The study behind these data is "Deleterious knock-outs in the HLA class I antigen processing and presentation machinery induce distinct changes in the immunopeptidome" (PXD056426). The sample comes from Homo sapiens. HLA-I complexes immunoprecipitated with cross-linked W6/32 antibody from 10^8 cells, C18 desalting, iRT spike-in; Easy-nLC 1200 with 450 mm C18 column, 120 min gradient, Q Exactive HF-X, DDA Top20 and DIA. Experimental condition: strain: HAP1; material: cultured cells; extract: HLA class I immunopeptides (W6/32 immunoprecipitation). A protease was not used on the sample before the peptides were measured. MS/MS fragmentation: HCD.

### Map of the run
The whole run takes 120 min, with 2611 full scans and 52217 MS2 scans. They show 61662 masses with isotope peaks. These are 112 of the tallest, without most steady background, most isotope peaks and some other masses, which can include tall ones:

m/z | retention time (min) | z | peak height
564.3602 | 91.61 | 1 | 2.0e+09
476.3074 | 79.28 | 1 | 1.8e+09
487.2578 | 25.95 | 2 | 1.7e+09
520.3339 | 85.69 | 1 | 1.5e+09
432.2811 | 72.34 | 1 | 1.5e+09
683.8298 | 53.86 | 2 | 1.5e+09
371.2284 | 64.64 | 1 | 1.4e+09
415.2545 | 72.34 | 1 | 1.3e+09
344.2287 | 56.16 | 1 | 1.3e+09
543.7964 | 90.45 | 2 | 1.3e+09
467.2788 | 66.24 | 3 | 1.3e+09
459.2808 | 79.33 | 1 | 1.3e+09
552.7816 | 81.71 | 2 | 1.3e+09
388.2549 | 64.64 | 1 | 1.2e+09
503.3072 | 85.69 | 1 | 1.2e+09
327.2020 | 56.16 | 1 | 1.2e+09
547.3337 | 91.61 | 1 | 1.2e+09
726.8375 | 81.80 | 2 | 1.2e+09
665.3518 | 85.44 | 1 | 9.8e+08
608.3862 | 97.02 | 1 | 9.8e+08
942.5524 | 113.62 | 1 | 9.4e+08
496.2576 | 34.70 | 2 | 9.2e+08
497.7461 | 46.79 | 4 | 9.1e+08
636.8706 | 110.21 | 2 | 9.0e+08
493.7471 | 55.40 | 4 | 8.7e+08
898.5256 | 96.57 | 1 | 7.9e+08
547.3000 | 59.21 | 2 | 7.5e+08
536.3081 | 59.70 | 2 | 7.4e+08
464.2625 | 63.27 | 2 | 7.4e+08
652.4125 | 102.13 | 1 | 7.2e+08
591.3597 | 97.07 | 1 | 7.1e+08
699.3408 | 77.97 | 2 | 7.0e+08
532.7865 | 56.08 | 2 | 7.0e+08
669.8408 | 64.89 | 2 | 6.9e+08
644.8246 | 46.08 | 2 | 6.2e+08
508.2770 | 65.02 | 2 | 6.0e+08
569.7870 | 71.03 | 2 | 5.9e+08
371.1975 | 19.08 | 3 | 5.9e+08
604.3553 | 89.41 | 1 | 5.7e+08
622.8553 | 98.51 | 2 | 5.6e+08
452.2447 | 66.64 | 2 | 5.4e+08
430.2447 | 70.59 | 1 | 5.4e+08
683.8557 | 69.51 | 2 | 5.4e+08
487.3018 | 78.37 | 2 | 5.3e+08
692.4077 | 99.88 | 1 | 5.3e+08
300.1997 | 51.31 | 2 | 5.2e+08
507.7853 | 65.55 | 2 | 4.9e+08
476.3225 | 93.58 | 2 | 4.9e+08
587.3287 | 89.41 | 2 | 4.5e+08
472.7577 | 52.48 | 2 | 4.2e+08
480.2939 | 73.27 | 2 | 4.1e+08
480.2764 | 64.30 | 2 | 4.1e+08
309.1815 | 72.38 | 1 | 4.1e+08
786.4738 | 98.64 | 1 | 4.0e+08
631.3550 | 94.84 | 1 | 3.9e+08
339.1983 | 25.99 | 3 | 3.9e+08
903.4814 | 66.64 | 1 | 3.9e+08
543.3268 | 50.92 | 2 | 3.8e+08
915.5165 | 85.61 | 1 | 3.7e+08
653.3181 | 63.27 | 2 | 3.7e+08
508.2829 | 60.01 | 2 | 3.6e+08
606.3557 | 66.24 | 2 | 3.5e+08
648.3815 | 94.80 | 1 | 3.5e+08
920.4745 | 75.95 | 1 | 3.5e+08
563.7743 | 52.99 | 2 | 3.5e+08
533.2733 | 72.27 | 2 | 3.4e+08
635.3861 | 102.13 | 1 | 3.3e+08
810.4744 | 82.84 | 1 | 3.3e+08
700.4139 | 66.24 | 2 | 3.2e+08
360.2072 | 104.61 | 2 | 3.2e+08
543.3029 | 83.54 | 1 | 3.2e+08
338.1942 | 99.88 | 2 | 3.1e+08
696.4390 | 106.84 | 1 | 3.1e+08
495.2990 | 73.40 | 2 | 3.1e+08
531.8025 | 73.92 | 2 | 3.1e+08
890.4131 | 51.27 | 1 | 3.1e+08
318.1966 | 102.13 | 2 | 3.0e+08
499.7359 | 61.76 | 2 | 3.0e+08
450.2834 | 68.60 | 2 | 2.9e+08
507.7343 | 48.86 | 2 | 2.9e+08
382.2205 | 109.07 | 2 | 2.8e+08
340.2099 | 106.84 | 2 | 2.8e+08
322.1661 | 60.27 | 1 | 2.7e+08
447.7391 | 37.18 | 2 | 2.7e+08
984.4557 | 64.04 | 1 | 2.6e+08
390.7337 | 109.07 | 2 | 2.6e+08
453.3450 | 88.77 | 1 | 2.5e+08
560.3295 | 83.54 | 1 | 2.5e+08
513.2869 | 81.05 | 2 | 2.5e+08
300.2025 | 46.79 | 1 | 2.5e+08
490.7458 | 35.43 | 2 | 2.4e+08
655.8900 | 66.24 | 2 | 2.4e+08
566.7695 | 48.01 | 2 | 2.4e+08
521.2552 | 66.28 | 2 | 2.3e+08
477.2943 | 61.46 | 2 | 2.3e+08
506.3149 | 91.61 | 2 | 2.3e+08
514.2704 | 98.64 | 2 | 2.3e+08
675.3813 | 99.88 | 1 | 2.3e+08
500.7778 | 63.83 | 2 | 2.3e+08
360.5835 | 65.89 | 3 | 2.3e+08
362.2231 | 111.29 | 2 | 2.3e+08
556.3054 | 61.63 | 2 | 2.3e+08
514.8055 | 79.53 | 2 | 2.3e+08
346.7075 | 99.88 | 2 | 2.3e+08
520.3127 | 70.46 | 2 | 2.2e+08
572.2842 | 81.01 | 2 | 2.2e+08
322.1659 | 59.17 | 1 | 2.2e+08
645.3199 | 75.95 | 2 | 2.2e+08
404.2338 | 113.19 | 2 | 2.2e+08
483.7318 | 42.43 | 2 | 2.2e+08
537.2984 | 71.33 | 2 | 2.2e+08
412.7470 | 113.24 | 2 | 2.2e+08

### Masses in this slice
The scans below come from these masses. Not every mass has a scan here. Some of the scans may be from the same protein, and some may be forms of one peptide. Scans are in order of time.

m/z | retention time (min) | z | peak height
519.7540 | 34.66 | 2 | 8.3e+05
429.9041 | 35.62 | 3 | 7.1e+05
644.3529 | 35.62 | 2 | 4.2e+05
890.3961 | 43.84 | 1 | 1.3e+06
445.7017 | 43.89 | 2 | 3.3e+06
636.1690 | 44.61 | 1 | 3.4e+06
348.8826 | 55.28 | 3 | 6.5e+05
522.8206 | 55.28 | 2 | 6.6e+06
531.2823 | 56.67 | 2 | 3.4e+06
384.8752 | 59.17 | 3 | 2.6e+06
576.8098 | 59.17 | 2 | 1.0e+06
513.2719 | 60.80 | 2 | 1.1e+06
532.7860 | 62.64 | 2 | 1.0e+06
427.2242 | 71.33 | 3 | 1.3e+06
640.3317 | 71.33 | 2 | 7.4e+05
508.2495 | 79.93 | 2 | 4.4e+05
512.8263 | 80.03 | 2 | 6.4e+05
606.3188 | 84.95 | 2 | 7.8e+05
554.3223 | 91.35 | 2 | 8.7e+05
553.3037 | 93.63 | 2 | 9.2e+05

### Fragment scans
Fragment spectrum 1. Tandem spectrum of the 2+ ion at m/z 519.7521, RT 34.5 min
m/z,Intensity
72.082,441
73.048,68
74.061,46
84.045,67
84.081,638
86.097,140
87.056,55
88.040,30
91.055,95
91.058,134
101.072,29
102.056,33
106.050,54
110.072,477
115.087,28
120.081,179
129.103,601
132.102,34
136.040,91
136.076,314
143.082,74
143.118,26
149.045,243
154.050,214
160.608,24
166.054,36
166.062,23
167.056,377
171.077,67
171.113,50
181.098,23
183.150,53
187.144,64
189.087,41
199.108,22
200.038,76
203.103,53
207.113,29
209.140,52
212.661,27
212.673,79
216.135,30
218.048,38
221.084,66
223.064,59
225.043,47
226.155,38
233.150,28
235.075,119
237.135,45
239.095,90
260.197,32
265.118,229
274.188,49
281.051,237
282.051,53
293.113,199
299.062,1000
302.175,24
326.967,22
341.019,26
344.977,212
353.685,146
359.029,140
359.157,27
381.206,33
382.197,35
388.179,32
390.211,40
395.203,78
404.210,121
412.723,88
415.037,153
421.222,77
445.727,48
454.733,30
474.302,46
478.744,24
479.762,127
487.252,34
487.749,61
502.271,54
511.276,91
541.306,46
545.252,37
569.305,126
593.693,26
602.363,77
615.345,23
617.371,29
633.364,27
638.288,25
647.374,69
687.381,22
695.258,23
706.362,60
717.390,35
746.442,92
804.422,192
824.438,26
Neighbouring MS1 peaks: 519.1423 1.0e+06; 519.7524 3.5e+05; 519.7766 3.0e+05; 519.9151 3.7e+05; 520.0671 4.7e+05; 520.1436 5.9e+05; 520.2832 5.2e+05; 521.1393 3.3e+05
Peptide matches:
- SM[Oxidation]SDQTVRV - 90%
From: Dedicator of cytokinesis protein 1 (DOCK1, Q14185)
Fragment ions: 72.082 = imm V | 74.061 = imm T | 84.045 = imm Q-NH3 | 88.040 = imm D | 101.072 = imm Q | 171.077 = b2-CH4SO | 235.075 = b2 | 274.188 = y2 | 474.302 = y4 | 487.749 = p-CH4SO²⁺ | 602.363 = y5 | 717.390 = y6 | 804.422 = y7

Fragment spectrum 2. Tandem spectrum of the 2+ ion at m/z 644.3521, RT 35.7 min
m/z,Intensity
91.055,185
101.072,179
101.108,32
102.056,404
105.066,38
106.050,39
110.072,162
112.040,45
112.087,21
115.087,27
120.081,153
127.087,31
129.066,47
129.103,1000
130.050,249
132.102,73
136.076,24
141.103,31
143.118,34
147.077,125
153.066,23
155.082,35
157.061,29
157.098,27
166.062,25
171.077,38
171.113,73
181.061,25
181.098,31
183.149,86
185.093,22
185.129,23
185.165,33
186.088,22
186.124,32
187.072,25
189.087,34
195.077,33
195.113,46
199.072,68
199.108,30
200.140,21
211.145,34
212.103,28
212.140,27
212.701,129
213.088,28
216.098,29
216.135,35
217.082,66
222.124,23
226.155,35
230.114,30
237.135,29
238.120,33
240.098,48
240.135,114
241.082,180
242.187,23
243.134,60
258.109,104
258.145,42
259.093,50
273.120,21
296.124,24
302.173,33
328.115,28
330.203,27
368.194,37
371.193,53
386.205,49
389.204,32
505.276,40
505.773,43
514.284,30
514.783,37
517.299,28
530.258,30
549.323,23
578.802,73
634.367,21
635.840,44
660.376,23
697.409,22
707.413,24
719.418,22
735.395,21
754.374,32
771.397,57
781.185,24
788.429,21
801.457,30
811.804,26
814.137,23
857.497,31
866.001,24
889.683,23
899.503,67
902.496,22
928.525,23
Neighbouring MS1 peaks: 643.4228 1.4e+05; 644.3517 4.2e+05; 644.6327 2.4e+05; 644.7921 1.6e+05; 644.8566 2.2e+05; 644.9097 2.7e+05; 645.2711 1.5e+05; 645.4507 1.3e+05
Peptide matches:
- KEQTGNLKQEL - 99%
From: ATP-dependent RNA helicase DDX24 (DDX24, Q9GZR7)
Fragment ions: 101.072 = imm Q | 101.108 = a1 | 102.056 = imm E | 132.102 = y1 | 240.135 = b2-H2O | 243.134 = y2-H2O | 258.145 = b2 | 368.194 = b3-H2O | 371.193 = y3-H2O | 386.205 = b3 | 389.204 = y3 | 505.276 = b9-H2O²⁺ | 505.773 = b9-NH3²⁺ | 514.284 = b9²⁺ | 514.783 = b9²⁺ isotope | 517.299 = y4 | 578.802 = b10²⁺ | 635.840 = p-NH3²⁺ | 754.374 = b7-NH3 | 771.397 = b7 | 801.457 = y7 | 899.503 = b8 | 902.496 = y8

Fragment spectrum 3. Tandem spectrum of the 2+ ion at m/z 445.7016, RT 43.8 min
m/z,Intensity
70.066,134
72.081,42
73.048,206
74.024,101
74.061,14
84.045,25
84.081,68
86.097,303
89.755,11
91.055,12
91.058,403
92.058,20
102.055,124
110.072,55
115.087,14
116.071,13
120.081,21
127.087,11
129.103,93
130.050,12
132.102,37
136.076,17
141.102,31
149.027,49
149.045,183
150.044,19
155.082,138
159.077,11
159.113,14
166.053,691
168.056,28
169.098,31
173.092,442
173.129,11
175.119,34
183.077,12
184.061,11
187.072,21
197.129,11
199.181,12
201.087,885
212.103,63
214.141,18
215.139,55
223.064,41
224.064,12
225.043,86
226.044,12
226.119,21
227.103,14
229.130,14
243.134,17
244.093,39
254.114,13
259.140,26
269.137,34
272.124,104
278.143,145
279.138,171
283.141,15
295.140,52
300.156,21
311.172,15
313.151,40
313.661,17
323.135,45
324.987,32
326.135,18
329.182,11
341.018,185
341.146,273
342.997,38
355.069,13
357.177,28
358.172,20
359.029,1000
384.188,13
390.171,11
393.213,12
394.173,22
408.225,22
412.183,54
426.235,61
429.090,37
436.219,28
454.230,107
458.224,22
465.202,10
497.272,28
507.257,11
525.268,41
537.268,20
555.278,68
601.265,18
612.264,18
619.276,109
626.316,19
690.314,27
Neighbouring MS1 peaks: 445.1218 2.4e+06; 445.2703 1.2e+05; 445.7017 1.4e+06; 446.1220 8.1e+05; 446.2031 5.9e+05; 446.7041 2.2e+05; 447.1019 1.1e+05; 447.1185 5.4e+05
Peptide matches:
- AEAPGGELM[Oxidation] - 99%
From: N-alpha-acetyltransferase 20 (NAA20, P61599)
Fragment ions: 70.066 = imm P | 84.045 = imm E-H2O | 86.097 = imm L/I | 102.055 = imm E | 166.053 = y1 | 173.092 = a2 | 183.077 = b2-H2O | 201.087 = b2 | 212.103 = int(PGG) | 215.139 = y2-CH4SO | 226.119 = int(APG) | 244.093 = int(GGE) | 254.114 = b3-H2O | 272.124 = b3 | 279.138 = y2 | 283.141 = int(APGG) | 300.156 = int(GEL) | 341.146 = int(PGGE) | 357.177 = int(GGEL) | 390.171 = y3-H2O | 454.230 = int(PGGEL) | 458.224 = y5-CH4SO | 465.202 = y4 | 555.278 = y6-CH4SO | 601.265 = y6-H2O | 612.264 = b7 | 619.276 = y6 | 626.316 = y7-CH4SO | 690.314 = y7

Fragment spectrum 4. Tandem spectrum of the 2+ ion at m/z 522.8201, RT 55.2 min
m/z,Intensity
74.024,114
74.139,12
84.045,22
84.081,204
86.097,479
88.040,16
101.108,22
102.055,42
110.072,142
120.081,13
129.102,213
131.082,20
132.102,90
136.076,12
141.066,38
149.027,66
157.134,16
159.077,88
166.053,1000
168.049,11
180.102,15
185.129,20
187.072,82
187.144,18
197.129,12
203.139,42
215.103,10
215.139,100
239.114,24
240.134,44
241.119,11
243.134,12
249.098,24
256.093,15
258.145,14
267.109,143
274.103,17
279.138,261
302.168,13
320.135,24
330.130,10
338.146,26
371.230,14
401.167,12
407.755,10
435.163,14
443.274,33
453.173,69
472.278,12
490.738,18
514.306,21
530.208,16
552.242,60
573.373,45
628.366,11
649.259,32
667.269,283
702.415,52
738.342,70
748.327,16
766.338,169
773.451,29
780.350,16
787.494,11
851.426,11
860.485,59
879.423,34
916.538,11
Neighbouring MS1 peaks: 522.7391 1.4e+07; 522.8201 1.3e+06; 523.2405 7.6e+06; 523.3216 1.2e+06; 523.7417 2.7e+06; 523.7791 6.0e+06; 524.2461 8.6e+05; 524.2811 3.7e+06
Peptide matches:
- KELEKTLAL - 99%
From: LYR motif-containing protein 2 (LYRM2, Q9NU23)
Fragment ions: 84.045 = imm E-H2O | 84.081 = imm K-NH3 | 86.097 = imm L/I | 101.108 = a1 | 102.055 = imm E | 132.102 = y1 | 185.129 = y2-H2O | 203.139 = y2 | 240.134 = b2-H2O | 241.119 = b2-NH3 | 258.145 = b2 | 371.230 = b3 | 514.306 = p-NH3²⁺ | 628.366 = b5 | 787.494 = y7 | 916.538 = y8
Likely co-fragmented peptide: HEADVDVLM[Oxidation]/2 at m/z 522.74, with 166.053 = y1 | 267.109 = b2 | 279.138 = y2 | 338.146 = b3 | 453.173 = b4 | 552.242 = b5 | 667.269 = b6 | 766.338 = b7 | 879.423 = b8

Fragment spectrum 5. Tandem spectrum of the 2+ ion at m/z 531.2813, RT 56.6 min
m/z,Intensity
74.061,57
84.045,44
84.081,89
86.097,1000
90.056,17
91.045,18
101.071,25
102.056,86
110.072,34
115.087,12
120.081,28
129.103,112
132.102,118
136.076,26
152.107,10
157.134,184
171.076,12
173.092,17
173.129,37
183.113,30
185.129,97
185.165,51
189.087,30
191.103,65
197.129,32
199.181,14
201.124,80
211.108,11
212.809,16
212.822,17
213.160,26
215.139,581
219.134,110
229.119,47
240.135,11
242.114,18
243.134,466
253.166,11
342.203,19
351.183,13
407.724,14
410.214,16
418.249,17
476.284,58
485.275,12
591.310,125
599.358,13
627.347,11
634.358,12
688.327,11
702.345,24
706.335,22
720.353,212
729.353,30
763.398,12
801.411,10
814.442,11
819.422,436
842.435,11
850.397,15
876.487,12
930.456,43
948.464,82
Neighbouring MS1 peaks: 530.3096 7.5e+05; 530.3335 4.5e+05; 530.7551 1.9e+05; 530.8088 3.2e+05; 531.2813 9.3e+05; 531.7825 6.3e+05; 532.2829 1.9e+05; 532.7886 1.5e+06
Peptide matches:
- LEVEDRTSL - 99%
From: Spindle and kinetochore-associated protein 3 (SKA3, Q8IX90)
Fragment ions: 74.061 = imm T | 84.045 = imm E-H2O | 86.097 = imm L/I | 102.056 = imm E | 132.102 = y1 | 171.076 = int(TS-H2O) | 189.087 = int(TS) | 201.124 = y2-H2O | 211.108 = int(EV-H2O) | 215.139 = a2 | 219.134 = y2 | 229.119 = int(EV) | 243.134 = b2 | 342.203 = b3 | 410.214 = y7²⁺ | 476.284 = y4 | 591.310 = y5 | 702.345 = y6-H2O | 720.353 = y6 | 801.411 = y7-H2O | 819.422 = y7 | 930.456 = b8 | 948.464 = y8

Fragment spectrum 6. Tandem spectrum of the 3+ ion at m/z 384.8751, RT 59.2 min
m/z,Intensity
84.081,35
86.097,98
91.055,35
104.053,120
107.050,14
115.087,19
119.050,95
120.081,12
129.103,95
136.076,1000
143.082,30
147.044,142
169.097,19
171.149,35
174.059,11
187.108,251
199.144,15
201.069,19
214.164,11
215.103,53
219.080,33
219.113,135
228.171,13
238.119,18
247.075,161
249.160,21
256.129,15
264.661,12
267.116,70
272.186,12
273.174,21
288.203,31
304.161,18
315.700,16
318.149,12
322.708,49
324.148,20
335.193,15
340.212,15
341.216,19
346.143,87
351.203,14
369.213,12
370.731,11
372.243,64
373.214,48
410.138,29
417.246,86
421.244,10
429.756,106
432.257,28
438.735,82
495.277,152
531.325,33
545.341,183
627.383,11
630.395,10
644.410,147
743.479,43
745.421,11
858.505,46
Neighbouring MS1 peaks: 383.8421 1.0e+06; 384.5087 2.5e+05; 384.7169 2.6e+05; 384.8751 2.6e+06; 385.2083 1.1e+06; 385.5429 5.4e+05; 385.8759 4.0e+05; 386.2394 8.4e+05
Peptide matches:
- YMDVVKERI - 99%
From: ATP-dependent RNA helicase DDX24 (DDX24, Q9GZR7)
Fragment ions: 84.081 = imm K-NH3 | 86.097 = imm L/I | 104.053 = imm M | 136.076 = imm Y | 171.149 = int(VV-CO) | 187.108 = int(DV-CO) | 199.144 = int(VV) | 215.103 = int(DV) | 219.080 = int(MD-CO) | 228.171 = int(VK) | 247.075 = int(MD) | 264.661 = y4-NH3²⁺ | 267.116 = a2 | 273.174 = y4²⁺ | 288.203 = y2 | 322.708 = y5²⁺ | 346.143 = int(MDV) | 372.243 = y6²⁺ | 410.138 = b3 | 417.246 = y3 | 421.244 = y7-NH3²⁺ | 429.756 = y7²⁺ | 495.277 = y8²⁺ | 545.341 = y4 | 627.383 = y5-NH3 | 644.410 = y5 | 743.479 = y6 | 858.505 = y7

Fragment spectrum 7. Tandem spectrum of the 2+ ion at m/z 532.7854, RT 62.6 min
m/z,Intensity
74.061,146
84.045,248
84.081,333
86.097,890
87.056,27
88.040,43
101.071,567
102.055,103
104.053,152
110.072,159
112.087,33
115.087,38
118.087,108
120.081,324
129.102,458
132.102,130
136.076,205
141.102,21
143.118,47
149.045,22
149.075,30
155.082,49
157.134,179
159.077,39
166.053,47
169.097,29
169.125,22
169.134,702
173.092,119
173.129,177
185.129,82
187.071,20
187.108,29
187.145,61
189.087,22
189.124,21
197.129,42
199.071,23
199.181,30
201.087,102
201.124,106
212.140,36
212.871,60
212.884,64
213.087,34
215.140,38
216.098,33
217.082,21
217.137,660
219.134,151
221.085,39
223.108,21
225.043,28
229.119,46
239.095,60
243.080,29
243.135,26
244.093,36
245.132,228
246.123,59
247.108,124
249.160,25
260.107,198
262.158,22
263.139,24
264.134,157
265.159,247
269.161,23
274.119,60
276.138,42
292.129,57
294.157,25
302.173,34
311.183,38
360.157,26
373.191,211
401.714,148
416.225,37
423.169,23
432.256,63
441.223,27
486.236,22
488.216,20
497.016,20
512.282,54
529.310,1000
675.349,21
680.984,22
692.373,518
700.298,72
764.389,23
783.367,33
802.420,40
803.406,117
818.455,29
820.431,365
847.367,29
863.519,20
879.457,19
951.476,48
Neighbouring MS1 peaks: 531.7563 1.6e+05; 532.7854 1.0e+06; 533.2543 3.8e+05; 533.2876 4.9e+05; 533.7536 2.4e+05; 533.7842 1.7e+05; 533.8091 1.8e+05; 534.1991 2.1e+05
Peptide matches:
- LMQYPGRSL - 99%
From: ATP-dependent RNA helicase DDX24 (DDX24, Q9GZR7)
Fragment ions: 84.045 = imm Q-NH3 | 86.097 = imm L/I | 101.071 = imm Q | 104.053 = imm M | 112.087 = imm R-NH3 | 132.102 = y1 | 136.076 = imm Y | 155.082 = int(PG) | 201.124 = y2-H2O | 217.137 = a2 | 219.134 = y2 | 245.132 = b2 | 260.107 = int(MQ) | 264.134 = int(QY-CO) | 265.159 = y5²⁺ | 292.129 = int(QY) | 311.183 = int(PGR) | 373.191 = b3 | 401.714 = y7-H2O²⁺ | 423.169 = int(MQY) | 432.256 = y4 | 512.282 = y5-NH3 | 529.310 = y5 | 675.349 = y6-NH3 | 692.373 = y6 | 802.420 = y7-H2O | 803.406 = y7-NH3 | 820.431 = y7 | 951.476 = y8

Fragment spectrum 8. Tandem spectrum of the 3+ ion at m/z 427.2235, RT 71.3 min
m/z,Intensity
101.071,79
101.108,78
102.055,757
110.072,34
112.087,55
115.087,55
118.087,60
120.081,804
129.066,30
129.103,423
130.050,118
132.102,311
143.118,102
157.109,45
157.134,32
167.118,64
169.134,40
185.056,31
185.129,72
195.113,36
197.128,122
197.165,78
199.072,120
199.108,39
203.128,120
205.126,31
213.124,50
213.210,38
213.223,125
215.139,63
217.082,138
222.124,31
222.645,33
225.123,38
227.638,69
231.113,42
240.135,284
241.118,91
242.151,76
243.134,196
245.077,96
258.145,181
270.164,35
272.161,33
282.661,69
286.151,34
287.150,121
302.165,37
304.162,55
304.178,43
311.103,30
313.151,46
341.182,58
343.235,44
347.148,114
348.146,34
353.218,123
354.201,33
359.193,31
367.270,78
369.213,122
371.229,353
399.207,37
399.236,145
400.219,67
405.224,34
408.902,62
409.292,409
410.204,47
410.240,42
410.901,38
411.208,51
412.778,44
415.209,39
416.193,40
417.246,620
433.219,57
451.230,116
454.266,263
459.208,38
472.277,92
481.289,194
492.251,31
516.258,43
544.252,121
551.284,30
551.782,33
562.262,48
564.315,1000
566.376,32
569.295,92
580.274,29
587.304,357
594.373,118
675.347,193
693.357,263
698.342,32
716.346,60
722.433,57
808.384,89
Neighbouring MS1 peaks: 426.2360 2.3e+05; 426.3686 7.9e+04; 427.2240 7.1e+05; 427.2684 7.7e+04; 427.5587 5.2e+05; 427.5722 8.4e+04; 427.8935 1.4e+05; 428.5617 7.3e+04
Peptide matches:
- KELTDEFREL - 99%
From: Acyl-CoA (8-3)-desaturase (FADS1, O60427)
Fragment ions: 101.108 = a1 | 102.055 = imm E | 112.087 = imm R-NH3 | 120.081 = imm F | 132.102 = y1 | 197.128 = int(LT-H2O) | 199.072 = int(TD-H2O) | 215.139 = int(LT) | 217.082 = int(TD) | 227.638 = b4-H2O²⁺ | 240.135 = b2-H2O | 241.118 = b2-NH3 | 243.134 = y2-H2O | 245.077 = int(DE) | 258.145 = b2 | 282.661 = y4²⁺ | 286.151 = int(RE) | 304.178 = int(FR) | 343.235 = a3 | 353.218 = b3-H2O | 354.201 = b3-NH3 | 371.229 = b3 | 399.236 = y3-H2O | 400.219 = y3-NH3 | 415.209 = int(EFR-H2O) | 417.246 = y3 | 433.219 = int(EFR) | 454.266 = b4-H2O | 459.208 = int(ELTD) | 472.277 = b4 | 562.262 = int(EFRE) | 564.315 = y4 | 569.295 = b5-H2O | 587.304 = b5 | 675.347 = y5-H2O | 693.357 = y5 | 698.342 = b6-H2O | 716.346 = b6 | 808.384 = y6

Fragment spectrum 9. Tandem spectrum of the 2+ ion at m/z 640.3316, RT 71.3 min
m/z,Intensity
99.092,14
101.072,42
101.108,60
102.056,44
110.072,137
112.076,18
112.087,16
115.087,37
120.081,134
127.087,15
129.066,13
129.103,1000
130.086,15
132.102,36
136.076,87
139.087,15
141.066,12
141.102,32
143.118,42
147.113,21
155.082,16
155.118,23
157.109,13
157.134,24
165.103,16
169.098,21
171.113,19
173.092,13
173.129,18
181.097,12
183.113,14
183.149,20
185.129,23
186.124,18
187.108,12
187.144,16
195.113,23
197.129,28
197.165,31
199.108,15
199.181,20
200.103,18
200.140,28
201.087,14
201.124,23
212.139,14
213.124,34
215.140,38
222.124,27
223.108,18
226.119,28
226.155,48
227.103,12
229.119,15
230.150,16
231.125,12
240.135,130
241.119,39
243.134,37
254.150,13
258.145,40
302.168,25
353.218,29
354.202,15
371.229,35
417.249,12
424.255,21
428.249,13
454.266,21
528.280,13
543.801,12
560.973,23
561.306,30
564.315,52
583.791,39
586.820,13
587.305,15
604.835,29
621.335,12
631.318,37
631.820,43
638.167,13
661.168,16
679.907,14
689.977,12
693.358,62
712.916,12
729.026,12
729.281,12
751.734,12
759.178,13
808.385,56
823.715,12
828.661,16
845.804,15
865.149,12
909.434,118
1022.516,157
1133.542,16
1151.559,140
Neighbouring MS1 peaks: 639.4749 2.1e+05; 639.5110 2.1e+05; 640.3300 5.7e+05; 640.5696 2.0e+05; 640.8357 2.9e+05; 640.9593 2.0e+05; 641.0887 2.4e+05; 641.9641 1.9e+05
The same neutral mass as scan 8, in a different charge state and at about the same time. Shared peaks include scan 8's b2, b3, b5, y1, y3, y4, y5 and y6.
Peptide matches:
- KELTDEFREL - 99%
From: Acyl-CoA (8-3)-desaturase (FADS1, O60427)
Fragment ions: 101.108 = a1 | 102.056 = imm E | 112.087 = imm R-NH3 | 120.081 = imm F | 132.102 = y1 | 230.150 = a2 | 240.135 = b2-H2O | 241.119 = b2-NH3 | 243.134 = y2-H2O | 258.145 = b2 | 353.218 = b3-H2O | 354.202 = b3-NH3 | 371.229 = b3 | 417.249 = y3 | 454.266 = b4-H2O | 564.315 = y4 | 587.305 = b5 | 631.820 = p-NH3²⁺ | 693.358 = y5 | 808.385 = y6 | 909.434 = y7 | 1022.516 = y8 | 1133.542 = y9-H2O | 1151.559 = y9

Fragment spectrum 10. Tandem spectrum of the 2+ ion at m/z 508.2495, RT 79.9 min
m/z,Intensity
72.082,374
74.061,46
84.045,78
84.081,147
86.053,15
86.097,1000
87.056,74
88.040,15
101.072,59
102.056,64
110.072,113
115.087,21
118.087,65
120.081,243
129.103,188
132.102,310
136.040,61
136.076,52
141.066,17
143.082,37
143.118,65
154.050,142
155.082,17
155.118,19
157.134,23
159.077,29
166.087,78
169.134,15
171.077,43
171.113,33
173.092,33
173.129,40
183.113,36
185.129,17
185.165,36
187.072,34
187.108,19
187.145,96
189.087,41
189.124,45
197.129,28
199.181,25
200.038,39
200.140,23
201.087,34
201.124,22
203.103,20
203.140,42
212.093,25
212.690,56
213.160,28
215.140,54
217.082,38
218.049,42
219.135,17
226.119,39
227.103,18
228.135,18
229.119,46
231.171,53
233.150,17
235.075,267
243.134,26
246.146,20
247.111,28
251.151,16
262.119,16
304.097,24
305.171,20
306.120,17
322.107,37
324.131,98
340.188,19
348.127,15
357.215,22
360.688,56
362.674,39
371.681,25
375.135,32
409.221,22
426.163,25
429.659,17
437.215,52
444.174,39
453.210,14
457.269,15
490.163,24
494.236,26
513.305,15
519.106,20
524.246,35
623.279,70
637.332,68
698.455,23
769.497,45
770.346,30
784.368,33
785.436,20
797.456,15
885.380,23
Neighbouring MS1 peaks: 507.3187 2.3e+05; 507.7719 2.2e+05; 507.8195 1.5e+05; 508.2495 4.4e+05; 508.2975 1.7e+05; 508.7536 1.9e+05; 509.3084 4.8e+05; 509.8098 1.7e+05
Peptide matches:
- GEHLGEFNL - 99%
From: Phosphatidylserine decarboxylase proenzyme, mitochondrial (PISD, Q9UG56)
Fragment ions: 84.045 = imm E-H2O | 86.097 = imm L/I | 87.056 = imm N | 102.056 = imm E | 110.072 = imm H | 120.081 = imm F | 132.102 = y1 | 159.077 = a2 | 187.072 = b2 | 228.135 = y2-H2O | 229.119 = y2-NH3 | 246.146 = y2 | 306.120 = b3-H2O | 324.131 = b3 | 409.221 = a4 | 437.215 = b4 | 494.236 = b5 | 623.279 = b6 | 770.346 = b7

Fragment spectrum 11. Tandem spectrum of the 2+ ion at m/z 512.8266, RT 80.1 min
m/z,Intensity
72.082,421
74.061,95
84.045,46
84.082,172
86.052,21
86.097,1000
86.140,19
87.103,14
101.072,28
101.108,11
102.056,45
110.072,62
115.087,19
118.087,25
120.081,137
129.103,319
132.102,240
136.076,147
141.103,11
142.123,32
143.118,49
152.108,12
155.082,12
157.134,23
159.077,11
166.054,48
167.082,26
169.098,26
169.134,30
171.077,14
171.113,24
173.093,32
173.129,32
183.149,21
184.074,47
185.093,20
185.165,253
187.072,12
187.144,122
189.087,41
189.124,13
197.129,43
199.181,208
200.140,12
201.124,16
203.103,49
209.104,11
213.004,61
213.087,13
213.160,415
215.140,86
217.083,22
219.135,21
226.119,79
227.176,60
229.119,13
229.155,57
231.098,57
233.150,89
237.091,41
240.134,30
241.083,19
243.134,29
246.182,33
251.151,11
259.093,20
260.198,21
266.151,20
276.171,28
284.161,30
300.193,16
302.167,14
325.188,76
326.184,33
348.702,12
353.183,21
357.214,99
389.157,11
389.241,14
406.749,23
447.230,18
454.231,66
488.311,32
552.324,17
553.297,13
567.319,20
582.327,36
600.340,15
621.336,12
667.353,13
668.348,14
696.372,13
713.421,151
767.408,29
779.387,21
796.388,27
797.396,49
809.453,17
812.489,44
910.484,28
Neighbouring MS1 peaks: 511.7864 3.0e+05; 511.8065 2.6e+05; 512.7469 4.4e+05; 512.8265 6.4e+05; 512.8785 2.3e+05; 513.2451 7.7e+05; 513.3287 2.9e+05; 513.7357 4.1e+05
Peptide matches:
- VLVPQVEKI - 98%
From: Protein HID1 (HID1, Q8IV36)
Fragment ions: 72.082 = imm V | 84.045 = imm E-H2O | 84.082 = imm K-NH3 | 86.097 = imm L/I | 101.072 = imm Q | 101.108 = imm K | 102.056 = imm E | 132.102 = y1 | 169.134 = int(VP-CO) | 185.165 = a2 | 197.129 = int(VP) | 201.124 = int(VE-CO) | 213.160 = b2 | 226.119 = int(PQ) | 229.119 = int(VE) | 260.198 = y2 | 325.188 = int(VPQ) | 348.702 = y6-NH3²⁺ | 357.214 = y6²⁺ | 389.241 = y3 | 406.749 = y7²⁺ | 454.231 = int(PQVE) | 488.311 = y4 | 582.327 = int(PQVEK) | 713.421 = y6 | 812.489 = y7

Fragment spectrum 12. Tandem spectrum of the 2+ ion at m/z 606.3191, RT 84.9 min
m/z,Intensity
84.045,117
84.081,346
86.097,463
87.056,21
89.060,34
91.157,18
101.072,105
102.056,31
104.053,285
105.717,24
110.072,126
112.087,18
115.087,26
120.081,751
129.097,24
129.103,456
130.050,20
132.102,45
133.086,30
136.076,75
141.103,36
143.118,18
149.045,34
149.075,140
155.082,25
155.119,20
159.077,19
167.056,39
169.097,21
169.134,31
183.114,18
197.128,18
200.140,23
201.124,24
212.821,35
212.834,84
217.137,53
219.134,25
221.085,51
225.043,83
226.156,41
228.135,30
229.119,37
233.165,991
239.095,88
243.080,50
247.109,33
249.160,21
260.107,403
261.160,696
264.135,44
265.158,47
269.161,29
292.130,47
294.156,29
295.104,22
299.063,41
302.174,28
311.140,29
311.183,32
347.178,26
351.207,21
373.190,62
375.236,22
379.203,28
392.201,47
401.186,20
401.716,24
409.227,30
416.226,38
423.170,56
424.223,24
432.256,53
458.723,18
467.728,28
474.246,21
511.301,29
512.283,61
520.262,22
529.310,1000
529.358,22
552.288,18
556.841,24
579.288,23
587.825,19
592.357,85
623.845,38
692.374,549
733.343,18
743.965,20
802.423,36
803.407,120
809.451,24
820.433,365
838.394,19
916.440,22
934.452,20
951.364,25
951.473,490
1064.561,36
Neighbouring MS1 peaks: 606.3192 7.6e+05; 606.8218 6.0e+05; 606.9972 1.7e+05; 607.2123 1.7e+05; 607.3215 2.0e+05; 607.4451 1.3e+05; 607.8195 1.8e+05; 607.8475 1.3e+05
Compared with scan 7, the neutral mass is about 147.07 Da heavier. Shared peaks include scan 7's y1, y2, y4, y5, y5²⁺, y6, y7 and y8. Moved by the same mass: that scan's b2 to 392.201 (b3 here), b3 to 520.262 (b4 here).
Peptide matches:
- FLMQYPGRSL - 99%
From: ATP-dependent RNA helicase DDX24 (DDX24, Q9GZR7)
Fragment ions: 84.045 = imm Q-NH3 | 86.097 = imm L/I | 101.072 = imm Q | 104.053 = imm M | 112.087 = imm R-NH3 | 120.081 = imm F | 132.102 = y1 | 136.076 = imm Y | 155.082 = int(PG) | 201.124 = y2-H2O | 219.134 = y2 | 233.165 = a2 | 260.107 = int(MQ) | 261.160 = b2 | 264.135 = int(QY-CO) | 265.158 = y5²⁺ | 292.130 = int(QY) | 311.183 = int(PGR) | 373.190 = int(LMQ) | 375.236 = y3 | 392.201 = b3 | 401.716 = y7-H2O²⁺ | 423.170 = int(MQY) | 432.256 = y4 | 467.728 = y8-NH3²⁺ | 474.246 = int(YPGR) | 511.301 = y5-H2O | 512.283 = y5-NH3 | 520.262 = b4 | 529.310 = y5 | 692.374 = y6 | 802.423 = y7-H2O | 803.407 = y7-NH3 | 820.433 = y7 | 934.452 = y8-NH3 | 951.473 = y8 | 1064.561 = y9

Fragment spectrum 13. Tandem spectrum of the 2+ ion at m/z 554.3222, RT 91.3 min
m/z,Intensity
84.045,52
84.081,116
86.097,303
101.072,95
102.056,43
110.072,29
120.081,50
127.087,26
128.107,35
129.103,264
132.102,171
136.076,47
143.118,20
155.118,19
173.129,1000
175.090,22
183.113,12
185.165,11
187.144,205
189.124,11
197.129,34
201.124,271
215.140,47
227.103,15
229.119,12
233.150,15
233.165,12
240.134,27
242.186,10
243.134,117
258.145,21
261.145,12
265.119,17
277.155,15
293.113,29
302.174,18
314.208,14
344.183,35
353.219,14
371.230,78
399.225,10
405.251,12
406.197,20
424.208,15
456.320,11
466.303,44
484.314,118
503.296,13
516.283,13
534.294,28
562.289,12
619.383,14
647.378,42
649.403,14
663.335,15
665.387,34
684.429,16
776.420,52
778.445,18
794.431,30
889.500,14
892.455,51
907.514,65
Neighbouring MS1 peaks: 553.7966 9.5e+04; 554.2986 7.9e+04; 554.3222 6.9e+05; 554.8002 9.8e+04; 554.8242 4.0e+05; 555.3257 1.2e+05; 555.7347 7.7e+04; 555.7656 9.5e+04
Peptide matches:
- TVLEKIYEL - 99%
From: Eukaryotic translation initiation factor 4E type 3 (EIF4E3, Q8N5X7)
Fragment ions: 84.045 = imm E-H2O | 84.081 = imm K-NH3 | 86.097 = imm L/I | 102.056 = imm E | 132.102 = y1 | 136.076 = imm Y | 173.129 = a2 | 183.113 = b2-H2O | 201.124 = b2 | 240.134 = int(EK-H2O) | 242.186 = int(KI) | 243.134 = y2-H2O | 258.145 = int(EK) | 261.145 = y2 | 265.119 = int(YE-CO) | 277.155 = int(IY) | 293.113 = int(YE) | 314.208 = b3 | 353.219 = int(LEK-H2O) | 371.230 = int(LEK) | 405.251 = int(KIY) | 406.197 = y3-H2O | 424.208 = y3 | 484.314 = int(LEKI) | 534.294 = int(EKIY) | 647.378 = y5-H2O | 665.387 = y5 | 684.429 = b6 | 776.420 = y6-H2O | 794.431 = y6 | 889.500 = y7-H2O | 907.514 = y7

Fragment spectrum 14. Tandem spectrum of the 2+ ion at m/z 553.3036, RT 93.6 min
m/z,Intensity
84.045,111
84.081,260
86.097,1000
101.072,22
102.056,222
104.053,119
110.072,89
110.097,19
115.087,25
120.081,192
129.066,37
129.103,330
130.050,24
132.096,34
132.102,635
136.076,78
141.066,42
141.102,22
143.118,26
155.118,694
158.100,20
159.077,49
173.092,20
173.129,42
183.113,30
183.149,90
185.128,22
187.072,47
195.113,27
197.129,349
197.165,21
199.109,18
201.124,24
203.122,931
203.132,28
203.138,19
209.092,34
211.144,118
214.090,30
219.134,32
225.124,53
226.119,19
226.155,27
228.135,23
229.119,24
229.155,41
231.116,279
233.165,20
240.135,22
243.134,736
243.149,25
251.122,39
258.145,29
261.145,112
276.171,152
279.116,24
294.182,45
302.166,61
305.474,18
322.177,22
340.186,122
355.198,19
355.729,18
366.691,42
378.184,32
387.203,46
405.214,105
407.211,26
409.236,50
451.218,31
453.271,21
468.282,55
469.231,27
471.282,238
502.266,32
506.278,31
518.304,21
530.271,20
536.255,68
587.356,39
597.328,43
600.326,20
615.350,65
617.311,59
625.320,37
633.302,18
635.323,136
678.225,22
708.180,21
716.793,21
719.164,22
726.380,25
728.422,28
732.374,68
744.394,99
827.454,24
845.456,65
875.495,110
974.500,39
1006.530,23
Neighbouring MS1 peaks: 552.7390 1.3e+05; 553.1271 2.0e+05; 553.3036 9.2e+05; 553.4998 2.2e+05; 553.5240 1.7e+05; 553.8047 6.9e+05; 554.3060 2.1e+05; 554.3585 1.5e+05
Peptide matches:
- VMFKEPIEI - 99%
From: BTB/POZ domain-containing protein 1 (BTBD1, Q9H0C5)
Fragment ions: 84.045 = imm E-H2O | 84.081 = imm K-NH3 | 86.097 = imm L/I | 102.056 = imm E | 104.053 = imm M | 120.081 = imm F | 132.102 = y1 | 183.149 = int(PI-CO) | 203.122 = a2 | 211.144 = int(PI) | 231.116 = b2 | 240.135 = int(KE-H2O) | 243.134 = y2-H2O | 251.122 = int(MF-CO) | 258.145 = int(KE) | 261.145 = y2 | 276.171 = int(FK) | 279.116 = int(MF) | 322.177 = int(EPI-H2O) | 340.186 = int(EPI) | 355.198 = int(KEP) | 366.691 = b6²⁺ | 378.184 = b3 | 387.203 = int(FKE-H2O) | 405.214 = int(FKE) | 407.211 = int(MFK) | 453.271 = y4-H2O | 468.282 = int(KEPI) | 469.231 = int(EPIE) | 471.282 = y4 | 502.266 = int(FKEP) | 506.278 = b4 | 536.255 = int(MFKE) | 600.326 = y5 | 617.311 = b5-H2O | 635.323 = b5 | 728.422 = y6 | 732.374 = b6 | 827.454 = b7-H2O | 845.456 = b7 | 875.495 = y7 | 974.500 = b8 | 1006.530 = y8

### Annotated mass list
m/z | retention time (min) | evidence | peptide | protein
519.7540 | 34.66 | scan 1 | SM[Oxidation]SDQTVRV | DOCK1
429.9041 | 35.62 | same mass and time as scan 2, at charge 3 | KEQTGNLKQEL | DDX24
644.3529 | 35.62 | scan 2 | KEQTGNLKQEL | DDX24
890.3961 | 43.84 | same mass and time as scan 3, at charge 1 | AEAPGGELM[Oxidation] | NAA20
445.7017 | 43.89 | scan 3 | AEAPGGELM[Oxidation] | NAA20
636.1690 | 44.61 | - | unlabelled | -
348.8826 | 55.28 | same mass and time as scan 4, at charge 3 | KELEKTLAL | LYRM2
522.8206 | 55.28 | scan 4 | KELEKTLAL | LYRM2
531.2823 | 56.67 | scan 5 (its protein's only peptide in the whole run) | LEVEDRTSL | SKA3 (rests on one peptide)
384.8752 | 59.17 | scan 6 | YMDVVKERI | DDX24
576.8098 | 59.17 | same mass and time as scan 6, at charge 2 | YMDVVKERI | DDX24
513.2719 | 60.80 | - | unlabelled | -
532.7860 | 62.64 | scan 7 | LMQYPGRSL | DDX24
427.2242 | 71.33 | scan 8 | KELTDEFREL | FADS1
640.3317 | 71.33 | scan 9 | KELTDEFREL | FADS1
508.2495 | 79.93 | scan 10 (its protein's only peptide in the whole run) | GEHLGEFNL | PISD (rests on one peptide)
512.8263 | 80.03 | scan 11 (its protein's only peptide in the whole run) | VLVPQVEKI | HID1 (rests on one peptide)
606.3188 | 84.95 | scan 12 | FLMQYPGRSL | DDX24
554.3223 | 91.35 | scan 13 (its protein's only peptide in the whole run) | TVLEKIYEL | EIF4E3 (rests on one peptide)
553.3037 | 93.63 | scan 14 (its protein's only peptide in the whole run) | VMFKEPIEI | BTBD1 (rests on one peptide)

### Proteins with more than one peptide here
- Scans 2, 6, 7 and 12: 4 peptides of ATP-dependent RNA helicase DDX24 (DDX24, Q9GZR7). These scans cover residues 363-373, 582-591 and 721-729 of its 859 residues.